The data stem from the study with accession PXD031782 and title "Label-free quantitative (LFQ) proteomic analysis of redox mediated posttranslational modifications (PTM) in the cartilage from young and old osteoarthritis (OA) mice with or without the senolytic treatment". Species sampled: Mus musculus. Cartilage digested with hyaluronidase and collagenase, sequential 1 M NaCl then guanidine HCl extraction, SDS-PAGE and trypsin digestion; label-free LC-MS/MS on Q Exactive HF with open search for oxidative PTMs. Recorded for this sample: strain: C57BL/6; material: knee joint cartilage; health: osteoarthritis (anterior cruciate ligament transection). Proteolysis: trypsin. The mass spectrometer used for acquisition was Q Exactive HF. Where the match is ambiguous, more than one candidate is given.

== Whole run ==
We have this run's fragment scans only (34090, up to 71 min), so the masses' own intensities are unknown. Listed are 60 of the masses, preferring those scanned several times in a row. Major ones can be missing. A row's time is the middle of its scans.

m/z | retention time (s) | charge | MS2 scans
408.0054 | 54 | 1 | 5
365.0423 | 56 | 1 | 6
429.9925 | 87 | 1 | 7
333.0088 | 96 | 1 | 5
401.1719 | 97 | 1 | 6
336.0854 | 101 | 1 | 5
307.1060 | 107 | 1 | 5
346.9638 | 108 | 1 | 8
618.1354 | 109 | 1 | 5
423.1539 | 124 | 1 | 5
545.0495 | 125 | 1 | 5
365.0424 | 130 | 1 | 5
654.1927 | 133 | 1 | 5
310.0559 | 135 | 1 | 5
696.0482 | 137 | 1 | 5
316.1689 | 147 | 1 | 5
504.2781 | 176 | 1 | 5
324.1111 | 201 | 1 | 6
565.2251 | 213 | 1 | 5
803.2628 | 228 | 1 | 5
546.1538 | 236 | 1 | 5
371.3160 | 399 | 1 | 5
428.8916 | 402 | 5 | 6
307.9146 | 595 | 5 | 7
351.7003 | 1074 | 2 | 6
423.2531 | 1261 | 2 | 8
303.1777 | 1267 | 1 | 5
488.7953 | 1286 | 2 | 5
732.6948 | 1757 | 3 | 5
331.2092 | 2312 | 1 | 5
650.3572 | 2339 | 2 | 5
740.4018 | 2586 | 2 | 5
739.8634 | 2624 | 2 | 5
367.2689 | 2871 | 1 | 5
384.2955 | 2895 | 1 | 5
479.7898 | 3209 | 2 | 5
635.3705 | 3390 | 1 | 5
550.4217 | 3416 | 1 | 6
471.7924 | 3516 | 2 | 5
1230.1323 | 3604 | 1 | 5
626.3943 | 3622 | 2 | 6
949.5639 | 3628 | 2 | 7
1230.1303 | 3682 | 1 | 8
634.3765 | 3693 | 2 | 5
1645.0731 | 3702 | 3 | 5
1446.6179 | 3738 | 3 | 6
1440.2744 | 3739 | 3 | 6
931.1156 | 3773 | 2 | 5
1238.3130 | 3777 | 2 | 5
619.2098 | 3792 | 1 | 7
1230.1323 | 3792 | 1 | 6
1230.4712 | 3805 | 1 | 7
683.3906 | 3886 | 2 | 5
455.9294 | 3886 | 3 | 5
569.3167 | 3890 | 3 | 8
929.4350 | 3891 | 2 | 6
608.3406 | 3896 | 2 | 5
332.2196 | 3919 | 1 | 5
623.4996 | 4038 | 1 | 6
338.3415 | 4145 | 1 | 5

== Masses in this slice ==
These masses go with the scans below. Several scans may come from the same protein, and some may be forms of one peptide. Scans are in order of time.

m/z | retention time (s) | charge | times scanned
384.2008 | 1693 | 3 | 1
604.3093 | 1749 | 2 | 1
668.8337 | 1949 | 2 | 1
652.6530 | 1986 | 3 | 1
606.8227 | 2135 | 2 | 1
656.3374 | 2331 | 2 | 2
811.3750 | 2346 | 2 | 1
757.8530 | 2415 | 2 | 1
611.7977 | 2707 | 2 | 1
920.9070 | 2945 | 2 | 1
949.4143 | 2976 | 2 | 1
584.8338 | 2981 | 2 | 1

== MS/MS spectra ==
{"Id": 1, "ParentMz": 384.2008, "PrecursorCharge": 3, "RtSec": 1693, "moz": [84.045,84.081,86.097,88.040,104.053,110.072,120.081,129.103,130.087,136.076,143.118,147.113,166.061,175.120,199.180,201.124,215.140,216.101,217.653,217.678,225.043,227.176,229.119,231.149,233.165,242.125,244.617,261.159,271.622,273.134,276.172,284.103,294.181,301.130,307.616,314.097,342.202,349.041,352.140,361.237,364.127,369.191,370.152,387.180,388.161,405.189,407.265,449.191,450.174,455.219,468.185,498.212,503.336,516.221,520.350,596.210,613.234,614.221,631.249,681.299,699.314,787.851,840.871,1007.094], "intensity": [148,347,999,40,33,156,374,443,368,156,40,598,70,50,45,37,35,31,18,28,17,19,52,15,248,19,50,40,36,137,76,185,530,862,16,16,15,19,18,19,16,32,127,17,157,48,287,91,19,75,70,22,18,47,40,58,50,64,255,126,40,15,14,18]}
Peaks accounted for: 147.113 -> y1 +K | 294.181 -> y2 +F | 407.265 -> y3 +L | 520.350 -> y4 +L | 301.130 -> b2 +YH | 388.161 -> b3 +S | 516.221 -> b4 +Q | 631.249 -> b5 +D | 129.103 -> y1-H2O | 130.087 -> y1-NH3 | 276.172 -> y2-H2O | 370.152 -> b3-H2O | 498.212 -> b4-H2O | 613.234 -> b5-H2O | 614.221 -> b5-NH3 | 307.616 -> b5-NH3 2+ | 273.134 -> a2 | 199.180 -> internal-LL-CO | 201.124 -> internal-DL-CO | 227.176 -> internal-LL | 229.119 -> internal-DL | 233.165 -> internal-LF-CO | 261.159 -> internal-LF | 342.202 -> internal-DLL | 468.185 -> internal-HSQD | 84.045 -> Q-NH3 immonium | 84.081 -> K-NH3 immonium | 86.097 -> L/I immonium | 88.040 -> D immonium | 110.072 -> H immonium | 120.081 -> F immonium | 136.076 -> Y immonium
Hits: {"YHSQDLLFK": "confident"}
Protein: Melanotransferrin (Meltf, Q9R0R1)

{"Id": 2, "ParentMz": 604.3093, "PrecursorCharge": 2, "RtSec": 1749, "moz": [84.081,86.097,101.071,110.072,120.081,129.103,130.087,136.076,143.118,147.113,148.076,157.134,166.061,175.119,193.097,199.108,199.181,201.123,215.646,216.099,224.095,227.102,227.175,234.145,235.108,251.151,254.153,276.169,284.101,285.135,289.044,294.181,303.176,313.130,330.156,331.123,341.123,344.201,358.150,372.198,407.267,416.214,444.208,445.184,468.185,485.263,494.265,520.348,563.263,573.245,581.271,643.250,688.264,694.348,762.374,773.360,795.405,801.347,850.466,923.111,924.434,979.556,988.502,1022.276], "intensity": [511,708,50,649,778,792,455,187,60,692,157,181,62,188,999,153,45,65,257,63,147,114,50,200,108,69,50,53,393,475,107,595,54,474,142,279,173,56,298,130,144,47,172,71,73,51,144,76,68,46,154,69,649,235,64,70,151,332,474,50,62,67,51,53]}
Against scan 1, the neutral mass is about 57.02 Da heavier. Recurring here: scan 1's y1, y2, y3 and y4. Moved by the same mass: scan 1's b2 to 358.150, b3 to 445.184, b4 to 573.245, b5 to 688.264.
Peaks accounted for: 147.113 -> y1 +K | 294.181 -> y2 +F | 407.267 -> y3 +L | 520.348 -> y4 +L | 850.466 -> y7 +SQD | 494.265 -> y8 2+ +H | 358.150 -> b2 +(+57.02)-YH | 445.184 -> b3 +S | 573.245 -> b4 +Q | 688.264 -> b5 +D | 801.347 -> b6 +L | 129.103 -> y1-H2O | 130.087 -> y1-NH3 | 276.169 -> y2-H2O | 485.263 -> y8-H2O 2+ | 193.097 -> a1 | 330.156 -> a2 | 773.360 -> a6 | 199.181 -> internal-LL-CO | 216.099 -> internal-SQ | 227.175 -> internal-LL | 331.123 -> internal-SQD | 444.208 -> internal-SQDL | 468.185 -> internal-HSQD | 84.081 -> K-NH3 immonium | 86.097 -> L/I immonium | 101.071 -> Q immonium | 110.072 -> H immonium | 120.081 -> F immonium | 136.076 -> Y immonium
Hits: {"(+57.02)-YHSQDLLFK": "probable"}
Protein: Melanotransferrin (Meltf, Q9R0R1)

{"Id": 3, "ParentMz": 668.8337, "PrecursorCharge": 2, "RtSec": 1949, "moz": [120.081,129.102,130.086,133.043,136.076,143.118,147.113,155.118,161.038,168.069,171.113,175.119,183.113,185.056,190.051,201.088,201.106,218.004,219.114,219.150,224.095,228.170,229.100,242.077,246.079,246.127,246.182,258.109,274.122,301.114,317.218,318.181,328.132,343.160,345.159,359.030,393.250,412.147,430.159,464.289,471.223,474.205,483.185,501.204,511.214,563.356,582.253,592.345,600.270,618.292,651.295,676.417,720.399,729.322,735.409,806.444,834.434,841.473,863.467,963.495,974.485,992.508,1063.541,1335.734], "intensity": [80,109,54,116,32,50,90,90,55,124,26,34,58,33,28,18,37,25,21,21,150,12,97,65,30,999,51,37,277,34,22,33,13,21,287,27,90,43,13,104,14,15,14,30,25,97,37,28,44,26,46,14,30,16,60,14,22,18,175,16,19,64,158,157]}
Peaks accounted for: 147.113 -> y1 +K | 246.182 -> y2 +V | 393.250 -> y3 +F | 464.289 -> y4 +A | 563.356 -> y5 +V | 735.409 -> y7 +GD | 806.444 -> y8 +A | 863.467 -> y9 +G | 992.508 -> y10 +E | 1063.541 -> y11 +A | 274.122 -> b2 +C(+57.02)L | 345.159 -> b3 +A | 474.205 -> b4 +E | 129.102 -> y1-H2O | 130.086 -> y1-NH3 | 228.170 -> y2-H2O | 974.485 -> y10-H2O | 133.043 -> a1 | 246.127 -> a2 | 143.118 -> internal-VA-CO | 171.113 -> internal-VA | 201.088 -> internal-AE | 219.114 -> internal-AF | 258.109 -> internal-AEG | 301.114 -> internal-GAGD | 318.181 -> internal-VAF | 343.160 -> internal-AGDV | 120.081 -> F immonium
Hits: {"C(+57.02)LAEGAGDVAFVK": "confident"}
Protein: Melanotransferrin (Meltf, Q9R0R1)

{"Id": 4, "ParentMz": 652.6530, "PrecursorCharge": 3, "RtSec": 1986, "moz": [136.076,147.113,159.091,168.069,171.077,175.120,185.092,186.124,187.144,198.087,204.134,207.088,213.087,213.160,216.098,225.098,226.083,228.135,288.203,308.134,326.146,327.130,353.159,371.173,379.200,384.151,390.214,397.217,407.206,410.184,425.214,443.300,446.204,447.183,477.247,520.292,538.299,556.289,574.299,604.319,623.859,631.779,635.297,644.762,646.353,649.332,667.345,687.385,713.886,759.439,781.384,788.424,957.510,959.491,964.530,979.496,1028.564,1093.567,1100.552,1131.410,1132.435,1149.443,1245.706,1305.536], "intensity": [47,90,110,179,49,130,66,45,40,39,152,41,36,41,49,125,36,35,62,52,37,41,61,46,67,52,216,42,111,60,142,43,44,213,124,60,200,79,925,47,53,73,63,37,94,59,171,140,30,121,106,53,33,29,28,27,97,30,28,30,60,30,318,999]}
Peaks accounted for: 147.113 -> y1 +K | 204.134 -> y2 +G | 390.214 -> y3 +W | 477.247 -> y4 +S | 574.299 -> y5 +P | 687.385 -> y6 +L | 788.424 -> y7 +T | 959.491 -> y9 +GN | 225.098 -> b2 +HS | 326.146 -> b3 +T | 425.214 -> b4 +V | 538.299 -> b5 +L | 667.345 -> b6 +E | 781.384 -> b7 +N | 186.124 -> y2-H2O | 556.289 -> y5-H2O | 207.088 -> b2-H2O | 308.134 -> b3-H2O | 407.206 -> b4-H2O | 520.292 -> b5-H2O | 649.332 -> b6-H2O | 397.217 -> a4 | 185.092 -> internal-PS | 198.087 -> internal-NT-H2O | 213.160 -> internal-VL | 216.098 -> internal-NT | 353.159 -> internal-PSW-H2O | 371.173 -> internal-PSW | 159.091 -> W immonium
Hits: {"HSTVLENTDGNTLPSWGK": "confident"}
Protein: Melanotransferrin (Meltf, Q9R0R1)

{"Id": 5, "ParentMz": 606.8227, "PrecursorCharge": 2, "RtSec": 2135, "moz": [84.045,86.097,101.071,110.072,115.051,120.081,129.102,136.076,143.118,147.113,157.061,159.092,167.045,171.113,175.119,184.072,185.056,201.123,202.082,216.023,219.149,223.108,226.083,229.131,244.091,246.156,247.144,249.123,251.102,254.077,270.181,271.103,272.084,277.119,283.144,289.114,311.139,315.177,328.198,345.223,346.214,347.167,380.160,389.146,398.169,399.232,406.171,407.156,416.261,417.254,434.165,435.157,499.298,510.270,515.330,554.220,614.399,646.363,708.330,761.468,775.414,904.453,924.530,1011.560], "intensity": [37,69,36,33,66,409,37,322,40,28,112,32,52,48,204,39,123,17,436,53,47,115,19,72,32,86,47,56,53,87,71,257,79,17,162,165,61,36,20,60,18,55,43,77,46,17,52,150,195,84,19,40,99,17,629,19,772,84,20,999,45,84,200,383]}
Peaks accounted for: 175.119 -> y1 +R | 246.156 -> y2 +A | 345.223 -> y3 +V | 416.261 -> y4 +A | 515.330 -> y5 +V | 614.399 -> y6 +V | 761.468 -> y7 +F | 924.530 -> y8 +Y | 1011.560 -> y9 +S | 202.082 -> b2 +SN | 289.114 -> b3 +S | 229.131 -> y2-NH3 | 328.198 -> y3-NH3 | 399.232 -> y4-NH3 | 184.072 -> b2-H2O | 185.056 -> b2-NH3 | 271.103 -> b3-H2O | 272.084 -> b3-NH3 | 434.165 -> b4-H2O | 143.118 -> internal-VA-CO | 171.113 -> internal-VA | 219.149 -> internal-FV-CO | 223.108 -> internal-SY-CO | 247.144 -> internal-FV | 251.102 -> internal-SY | 270.181 -> internal-VVA | 283.144 -> internal-YF-CO | 311.139 -> internal-YF | 346.214 -> internal-FVV | 380.160 -> internal-SYF-H2O | 398.169 -> internal-SYF | 120.081 -> F immonium | 136.076 -> Y immonium
Hits: {"SNSYFVVAVAR": "confident"}
Protein: Melanotransferrin (Meltf, Q9R0R1)

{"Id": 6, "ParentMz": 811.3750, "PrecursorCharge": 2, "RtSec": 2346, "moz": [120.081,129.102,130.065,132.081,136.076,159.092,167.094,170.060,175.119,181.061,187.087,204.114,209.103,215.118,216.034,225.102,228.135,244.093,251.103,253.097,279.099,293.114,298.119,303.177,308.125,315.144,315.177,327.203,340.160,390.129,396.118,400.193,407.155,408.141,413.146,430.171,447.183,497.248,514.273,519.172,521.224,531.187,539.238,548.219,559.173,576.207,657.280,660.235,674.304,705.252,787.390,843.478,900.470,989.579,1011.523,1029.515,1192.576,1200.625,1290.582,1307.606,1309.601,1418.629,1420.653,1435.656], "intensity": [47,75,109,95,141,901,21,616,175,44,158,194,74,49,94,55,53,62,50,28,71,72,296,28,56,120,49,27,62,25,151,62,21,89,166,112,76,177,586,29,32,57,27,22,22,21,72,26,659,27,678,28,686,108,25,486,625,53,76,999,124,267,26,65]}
Peaks accounted for: 175.119 -> y1 +R | 303.177 -> y3 +GA | 514.273 -> y5 +PN | 674.304 -> y6 +C(+57.02) | 787.390 -> y7 +L | 900.470 -> y8 +L | 1029.515 -> y9 +E | 1192.576 -> y10 +Y | 1307.606 -> y11 +D | 1435.656 -> y12 +Q | 315.144 -> b2 +WQ | 430.171 -> b3 +D | 400.193 -> y4-NH3 | 497.248 -> y5-NH3 | 657.280 -> y6-NH3 | 1290.582 -> y11-NH3 | 1418.629 -> y12-NH3 | 298.119 -> b2-NH3 | 413.146 -> b3-NH3 | 576.207 -> b4-NH3 | 705.252 -> b5-NH3 | 244.093 -> internal-QD | 251.103 -> internal-DY-CO | 279.099 -> internal-DY | 293.114 -> internal-YE | 340.160 -> internal-PNGA | 390.129 -> internal-DYE-H2O | 407.155 -> internal-QDY | 408.141 -> internal-DYE | 521.224 -> internal-DYEL | 136.076 -> Y immonium | 159.092 -> W immonium
Hits: {"WQDYELLC(+57.02)PNGAR": "confident"}
Protein: Melanotransferrin (Meltf, Q9R0R1)

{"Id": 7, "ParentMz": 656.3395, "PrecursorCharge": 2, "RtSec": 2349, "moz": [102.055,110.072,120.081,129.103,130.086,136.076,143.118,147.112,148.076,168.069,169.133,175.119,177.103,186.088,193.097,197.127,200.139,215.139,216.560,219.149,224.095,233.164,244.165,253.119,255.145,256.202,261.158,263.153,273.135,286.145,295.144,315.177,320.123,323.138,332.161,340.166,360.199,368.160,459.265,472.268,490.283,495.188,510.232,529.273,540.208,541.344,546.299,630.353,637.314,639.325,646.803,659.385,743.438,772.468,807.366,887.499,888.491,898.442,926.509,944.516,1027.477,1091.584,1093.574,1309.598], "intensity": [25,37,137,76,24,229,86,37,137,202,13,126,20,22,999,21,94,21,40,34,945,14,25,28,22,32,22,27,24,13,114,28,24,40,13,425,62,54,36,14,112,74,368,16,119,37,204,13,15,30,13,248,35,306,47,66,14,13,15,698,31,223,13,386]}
Peaks accounted for: 175.119 -> y1 +R | 360.199 -> y3 +GQ | 459.265 -> y4 +V | 546.299 -> y5 +S | 659.385 -> y6 +I | 772.468 -> y7 +I | 887.499 -> y8 +D | 944.516 -> y9 +G | 1091.584 -> y10 +F | 368.160 -> b2 +(+57.02)-YF | 540.208 -> b4 +GD | 529.273 -> y5-NH3 | 926.509 -> y9-H2O | 193.097 -> a1 | 340.166 -> a2 | 186.088 -> internal-GQ | 320.123 -> internal-FGD | 120.081 -> F immonium | 136.076 -> Y immonium
Hits: {"(+57.02)-YFGDIISVGQR": "probable"}
Protein: Isochorismatase domain-containing protein 1 (Isoc1, Q91V64)

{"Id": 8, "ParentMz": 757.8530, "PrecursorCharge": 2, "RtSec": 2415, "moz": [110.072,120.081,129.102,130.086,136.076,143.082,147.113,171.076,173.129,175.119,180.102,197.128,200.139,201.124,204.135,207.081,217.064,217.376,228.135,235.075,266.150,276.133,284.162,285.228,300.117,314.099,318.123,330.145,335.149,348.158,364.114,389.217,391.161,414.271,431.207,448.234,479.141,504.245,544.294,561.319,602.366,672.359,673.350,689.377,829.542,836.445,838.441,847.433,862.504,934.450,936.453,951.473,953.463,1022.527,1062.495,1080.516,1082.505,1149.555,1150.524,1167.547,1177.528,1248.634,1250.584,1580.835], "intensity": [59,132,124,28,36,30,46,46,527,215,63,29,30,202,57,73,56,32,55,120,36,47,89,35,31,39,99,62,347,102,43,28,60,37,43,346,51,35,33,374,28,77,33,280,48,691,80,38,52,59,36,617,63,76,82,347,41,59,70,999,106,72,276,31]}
Peaks accounted for: 175.119 -> y1 +R | 335.149 -> y2 +C(+57.02) | 448.234 -> y3 +L | 561.319 -> y4 +L | 689.377 -> y5 +Q | 836.445 -> y6 +F | 951.473 -> y7 +D | 1080.516 -> y8 +E | 1167.547 -> y9 +S | 201.124 -> b2 +SL | 348.158 -> b3 +M(+15.99) | 318.123 -> y2-NH3 | 431.207 -> y3-NH3 | 544.294 -> y4-NH3 | 934.450 -> y7-NH3 | 1062.495 -> y8-H2O | 1150.524 -> y9-NH3 | 1250.584 -> y10-CH4SO | 284.162 -> b3-CH4SO | 330.145 -> b3-H2O | 173.129 -> a2 | 207.081 -> internal-M(+15.99)S-CO | 217.064 -> internal-M(+15.99)S-H2O | 235.075 -> internal-M(+15.99)S | 276.133 -> internal-FQ | 364.114 -> internal-M(+15.99)SE | 389.217 -> internal-FQL | 391.161 -> internal-DFQ | 479.141 -> internal-M(+15.99)SED | 504.245 -> internal-DFQL | 120.081 -> F immonium
Hits: {"SLM(+15.99)SEDFQLLC(+57.02)R": "confident"}
Protein: Melanotransferrin (Meltf, Q9R0R1)

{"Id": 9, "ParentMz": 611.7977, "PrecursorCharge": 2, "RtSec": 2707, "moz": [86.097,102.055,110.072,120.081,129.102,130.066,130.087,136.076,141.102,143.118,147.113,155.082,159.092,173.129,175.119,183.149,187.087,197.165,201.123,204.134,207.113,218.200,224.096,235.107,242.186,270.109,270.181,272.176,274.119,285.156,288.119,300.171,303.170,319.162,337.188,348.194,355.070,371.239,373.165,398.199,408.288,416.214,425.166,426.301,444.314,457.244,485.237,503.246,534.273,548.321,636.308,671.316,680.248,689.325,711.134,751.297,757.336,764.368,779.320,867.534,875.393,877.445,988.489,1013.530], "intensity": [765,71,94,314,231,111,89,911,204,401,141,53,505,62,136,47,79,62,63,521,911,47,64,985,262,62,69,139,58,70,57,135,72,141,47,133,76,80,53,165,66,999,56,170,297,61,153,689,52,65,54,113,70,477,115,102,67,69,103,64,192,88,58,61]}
Peaks accounted for: 147.113 -> y1 +K | 204.134 -> y2 +G | 319.162 -> y3 +D | 416.214 -> y4 +P | 503.246 -> y5 +S | 689.325 -> y6 +W | 988.489 -> y8 +LW | 235.107 -> b2 +YA | 348.194 -> b3 +L | 534.273 -> b4 +W | 129.102 -> y1-H2O | 130.087 -> y1-NH3 | 398.199 -> y4-H2O | 485.237 -> y5-H2O | 671.316 -> y6-H2O | 207.113 -> a2 | 270.109 -> internal-PDG | 272.176 -> internal-LW-CO | 274.119 -> internal-WS | 300.171 -> internal-LW | 373.165 -> internal-WW | 86.097 -> L/I immonium | 136.076 -> Y immonium | 159.092 -> W immonium
Hits: {"YALWWSPDGK": "confident"}
Protein: Prolyl endopeptidase FAP (Fap, P97321)

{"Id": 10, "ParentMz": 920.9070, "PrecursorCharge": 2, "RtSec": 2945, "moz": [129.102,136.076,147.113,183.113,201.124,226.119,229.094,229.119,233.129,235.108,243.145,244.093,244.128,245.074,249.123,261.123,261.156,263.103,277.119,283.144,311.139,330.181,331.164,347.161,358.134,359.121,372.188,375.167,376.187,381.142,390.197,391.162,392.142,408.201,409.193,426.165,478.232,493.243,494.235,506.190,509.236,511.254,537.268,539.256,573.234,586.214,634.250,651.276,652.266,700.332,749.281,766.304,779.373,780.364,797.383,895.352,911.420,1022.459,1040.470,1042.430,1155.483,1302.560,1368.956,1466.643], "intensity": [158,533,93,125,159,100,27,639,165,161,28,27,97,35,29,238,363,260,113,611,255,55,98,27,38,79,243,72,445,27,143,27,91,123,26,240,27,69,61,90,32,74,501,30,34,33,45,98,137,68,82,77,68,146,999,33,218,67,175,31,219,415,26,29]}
Peaks accounted for: 147.113 -> y1 +K | 261.156 -> y2 +N | 390.197 -> y3 +E | 537.268 -> y4 +F | 700.332 -> y5 +Y | 797.383 -> y6 +P | 911.420 -> y7 +N | 1040.470 -> y8 +E | 1302.560 -> y10 +FD | 229.119 -> b2 +ID | 376.187 -> b3 +F | 539.256 -> b4 +Y | 129.102 -> y1-H2O | 243.145 -> y2-H2O | 244.128 -> y2-NH3 | 372.188 -> y3-H2O | 779.373 -> y6-H2O | 780.364 -> y6-NH3 | 1022.459 -> y8-H2O | 201.124 -> a2 | 511.254 -> a4 | 233.129 -> internal-PY-CO | 235.108 -> internal-DF-CO | 244.093 -> internal-EN | 249.123 -> internal-FE-CO | 261.123 -> internal-PY | 263.103 -> internal-DF | 277.119 -> internal-FE | 283.144 -> internal-FY-CO | 311.139 -> internal-FY | 359.121 -> internal-DEN | 375.167 -> internal-NPY | 391.162 -> internal-FEN | 426.165 -> internal-DFY | 506.190 -> internal-FDEN | 573.234 -> internal-DFYF | 651.276 -> internal-PYFEN | 136.076 -> Y immonium
Hits: {"IDFYFDENPYFENK": "confident"}
Protein: Protein SET (Set, Q9EQU5)

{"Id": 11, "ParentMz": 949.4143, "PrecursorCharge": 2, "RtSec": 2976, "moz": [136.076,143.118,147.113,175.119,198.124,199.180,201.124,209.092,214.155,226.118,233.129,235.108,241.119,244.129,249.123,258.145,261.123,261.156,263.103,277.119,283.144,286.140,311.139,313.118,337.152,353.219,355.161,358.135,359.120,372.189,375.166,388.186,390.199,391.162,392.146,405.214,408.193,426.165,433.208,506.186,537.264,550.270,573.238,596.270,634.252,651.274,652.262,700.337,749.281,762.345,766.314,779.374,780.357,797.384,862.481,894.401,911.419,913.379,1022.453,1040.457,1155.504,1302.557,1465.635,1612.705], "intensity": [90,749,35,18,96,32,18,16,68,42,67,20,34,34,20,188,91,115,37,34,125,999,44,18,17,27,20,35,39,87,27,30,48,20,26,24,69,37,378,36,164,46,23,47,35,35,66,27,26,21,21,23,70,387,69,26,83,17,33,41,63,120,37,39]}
Against scan 10, the neutral mass is about 57.01 Da heavier. Shared peaks include that scan's y2, y3, y4, y5, y6, y7, y8 and y10. Shifted by that mass: scan 10's b2 to 286.140, b3 to 433.208, b4 to 596.270.
Peaks accounted for: 147.113 -> y1 +K | 261.156 -> y2 +N | 390.199 -> y3 +E | 537.264 -> y4 +F | 700.337 -> y5 +Y | 797.384 -> y6 +P | 911.419 -> y7 +N | 1040.457 -> y8 +E | 1155.504 -> y9 +D | 1302.557 -> y10 +F | 1465.635 -> y11 +Y | 1612.705 -> y12 +F | 286.140 -> b2 +(+57.02)-ID | 433.208 -> b3 +F | 596.270 -> b4 +Y | 244.129 -> y2-NH3 | 372.189 -> y3-H2O | 779.374 -> y6-H2O | 780.357 -> y6-NH3 | 894.401 -> y7-NH3 | 1022.453 -> y8-H2O | 143.118 -> a1 | 258.145 -> a2 | 405.214 -> a3 | 233.129 -> internal-PY-CO | 235.108 -> internal-DF-CO | 249.123 -> internal-FE-CO | 261.123 -> internal-PY | 263.103 -> internal-DF | 277.119 -> internal-FE | 283.144 -> internal-FY-CO | 311.139 -> internal-FY | 359.120 -> internal-DEN | 375.166 -> internal-NPY | 391.162 -> internal-FEN | 392.146 -> internal-FDE | 408.193 -> internal-PYF | 426.165 -> internal-DFY | 506.186 -> internal-FDEN | 573.238 -> internal-DFYF | 651.274 -> internal-PYFEN | 136.076 -> Y immonium
Hits: {"(+57.02)-IDFYFDENPYFENK": "likely"}
Protein: Protein SET (Set, Q9EQU5), if the peptide is right

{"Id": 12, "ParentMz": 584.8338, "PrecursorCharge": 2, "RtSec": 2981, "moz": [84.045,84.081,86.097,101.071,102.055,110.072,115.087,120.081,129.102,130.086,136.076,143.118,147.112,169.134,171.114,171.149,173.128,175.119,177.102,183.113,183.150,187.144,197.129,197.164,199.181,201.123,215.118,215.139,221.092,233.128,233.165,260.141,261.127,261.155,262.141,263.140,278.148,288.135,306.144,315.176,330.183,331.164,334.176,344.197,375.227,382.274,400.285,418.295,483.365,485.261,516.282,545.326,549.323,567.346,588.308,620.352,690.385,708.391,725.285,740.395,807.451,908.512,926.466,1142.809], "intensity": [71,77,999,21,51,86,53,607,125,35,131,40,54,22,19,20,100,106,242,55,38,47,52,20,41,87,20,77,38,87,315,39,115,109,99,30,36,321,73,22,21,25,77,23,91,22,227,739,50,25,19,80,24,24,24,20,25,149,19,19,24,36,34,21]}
Peaks accounted for: 147.112 -> y1 +K | 262.141 -> y2 +D | 375.227 -> y3 +L | 545.326 -> y5 +GL | 708.391 -> y6 +Y | 807.451 -> y7 +V | 908.512 -> y8 +T | 261.155 -> b2 +IF | 129.102 -> y1-H2O | 130.086 -> y1-NH3 | 690.385 -> y6-H2O | 344.197 -> b3-H2O | 233.165 -> a2 | 143.118 -> internal-GL-CO | 171.114 -> internal-GL | 173.128 -> internal-TV-CO | 183.113 -> internal-TV-H2O | 201.123 -> internal-TV | 221.092 -> internal-YG | 263.140 -> internal-VY | 334.176 -> internal-YGL | 84.081 -> K-NH3 immonium | 86.097 -> L/I immonium | 120.081 -> F immonium | 136.076 -> Y immonium
Hits: {"IFTVYGLLDK": "probable"}
Protein: Melanotransferrin (Meltf, Q9R0R1)

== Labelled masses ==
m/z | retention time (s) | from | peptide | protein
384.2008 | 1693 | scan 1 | YHSQDLLFK | Meltf
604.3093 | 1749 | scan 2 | (+57.02)-YHSQDLLFK | Meltf
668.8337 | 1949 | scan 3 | C(+57.02)LAEGAGDVAFVK | Meltf
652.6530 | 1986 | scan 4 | HSTVLENTDGNTLPSWGK | Meltf
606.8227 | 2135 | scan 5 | SNSYFVVAVAR | Meltf
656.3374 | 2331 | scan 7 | (+57.02)-YFGDIISVGQR | Isoc1
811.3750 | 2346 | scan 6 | WQDYELLC(+57.02)PNGAR | Meltf
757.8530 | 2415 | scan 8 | SLM(+15.99)SEDFQLLC(+57.02)R | Meltf
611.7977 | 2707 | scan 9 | YALWWSPDGK | Fap
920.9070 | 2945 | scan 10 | IDFYFDENPYFENK | Set
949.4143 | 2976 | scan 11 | (+57.02)-IDFYFDENPYFENK (uncertain) | Set, if the peptide is right
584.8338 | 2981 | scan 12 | IFTVYGLLDK | Meltf

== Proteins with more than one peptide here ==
- Scans 1, 2, 3, 4, 5, 6, 8 and 12: 7 peptides of Melanotransferrin (Meltf, Q9R0R1). These scans cover residues 216-258, 448-458, 596-608, 635-644 and 666-674 of its 738 residues.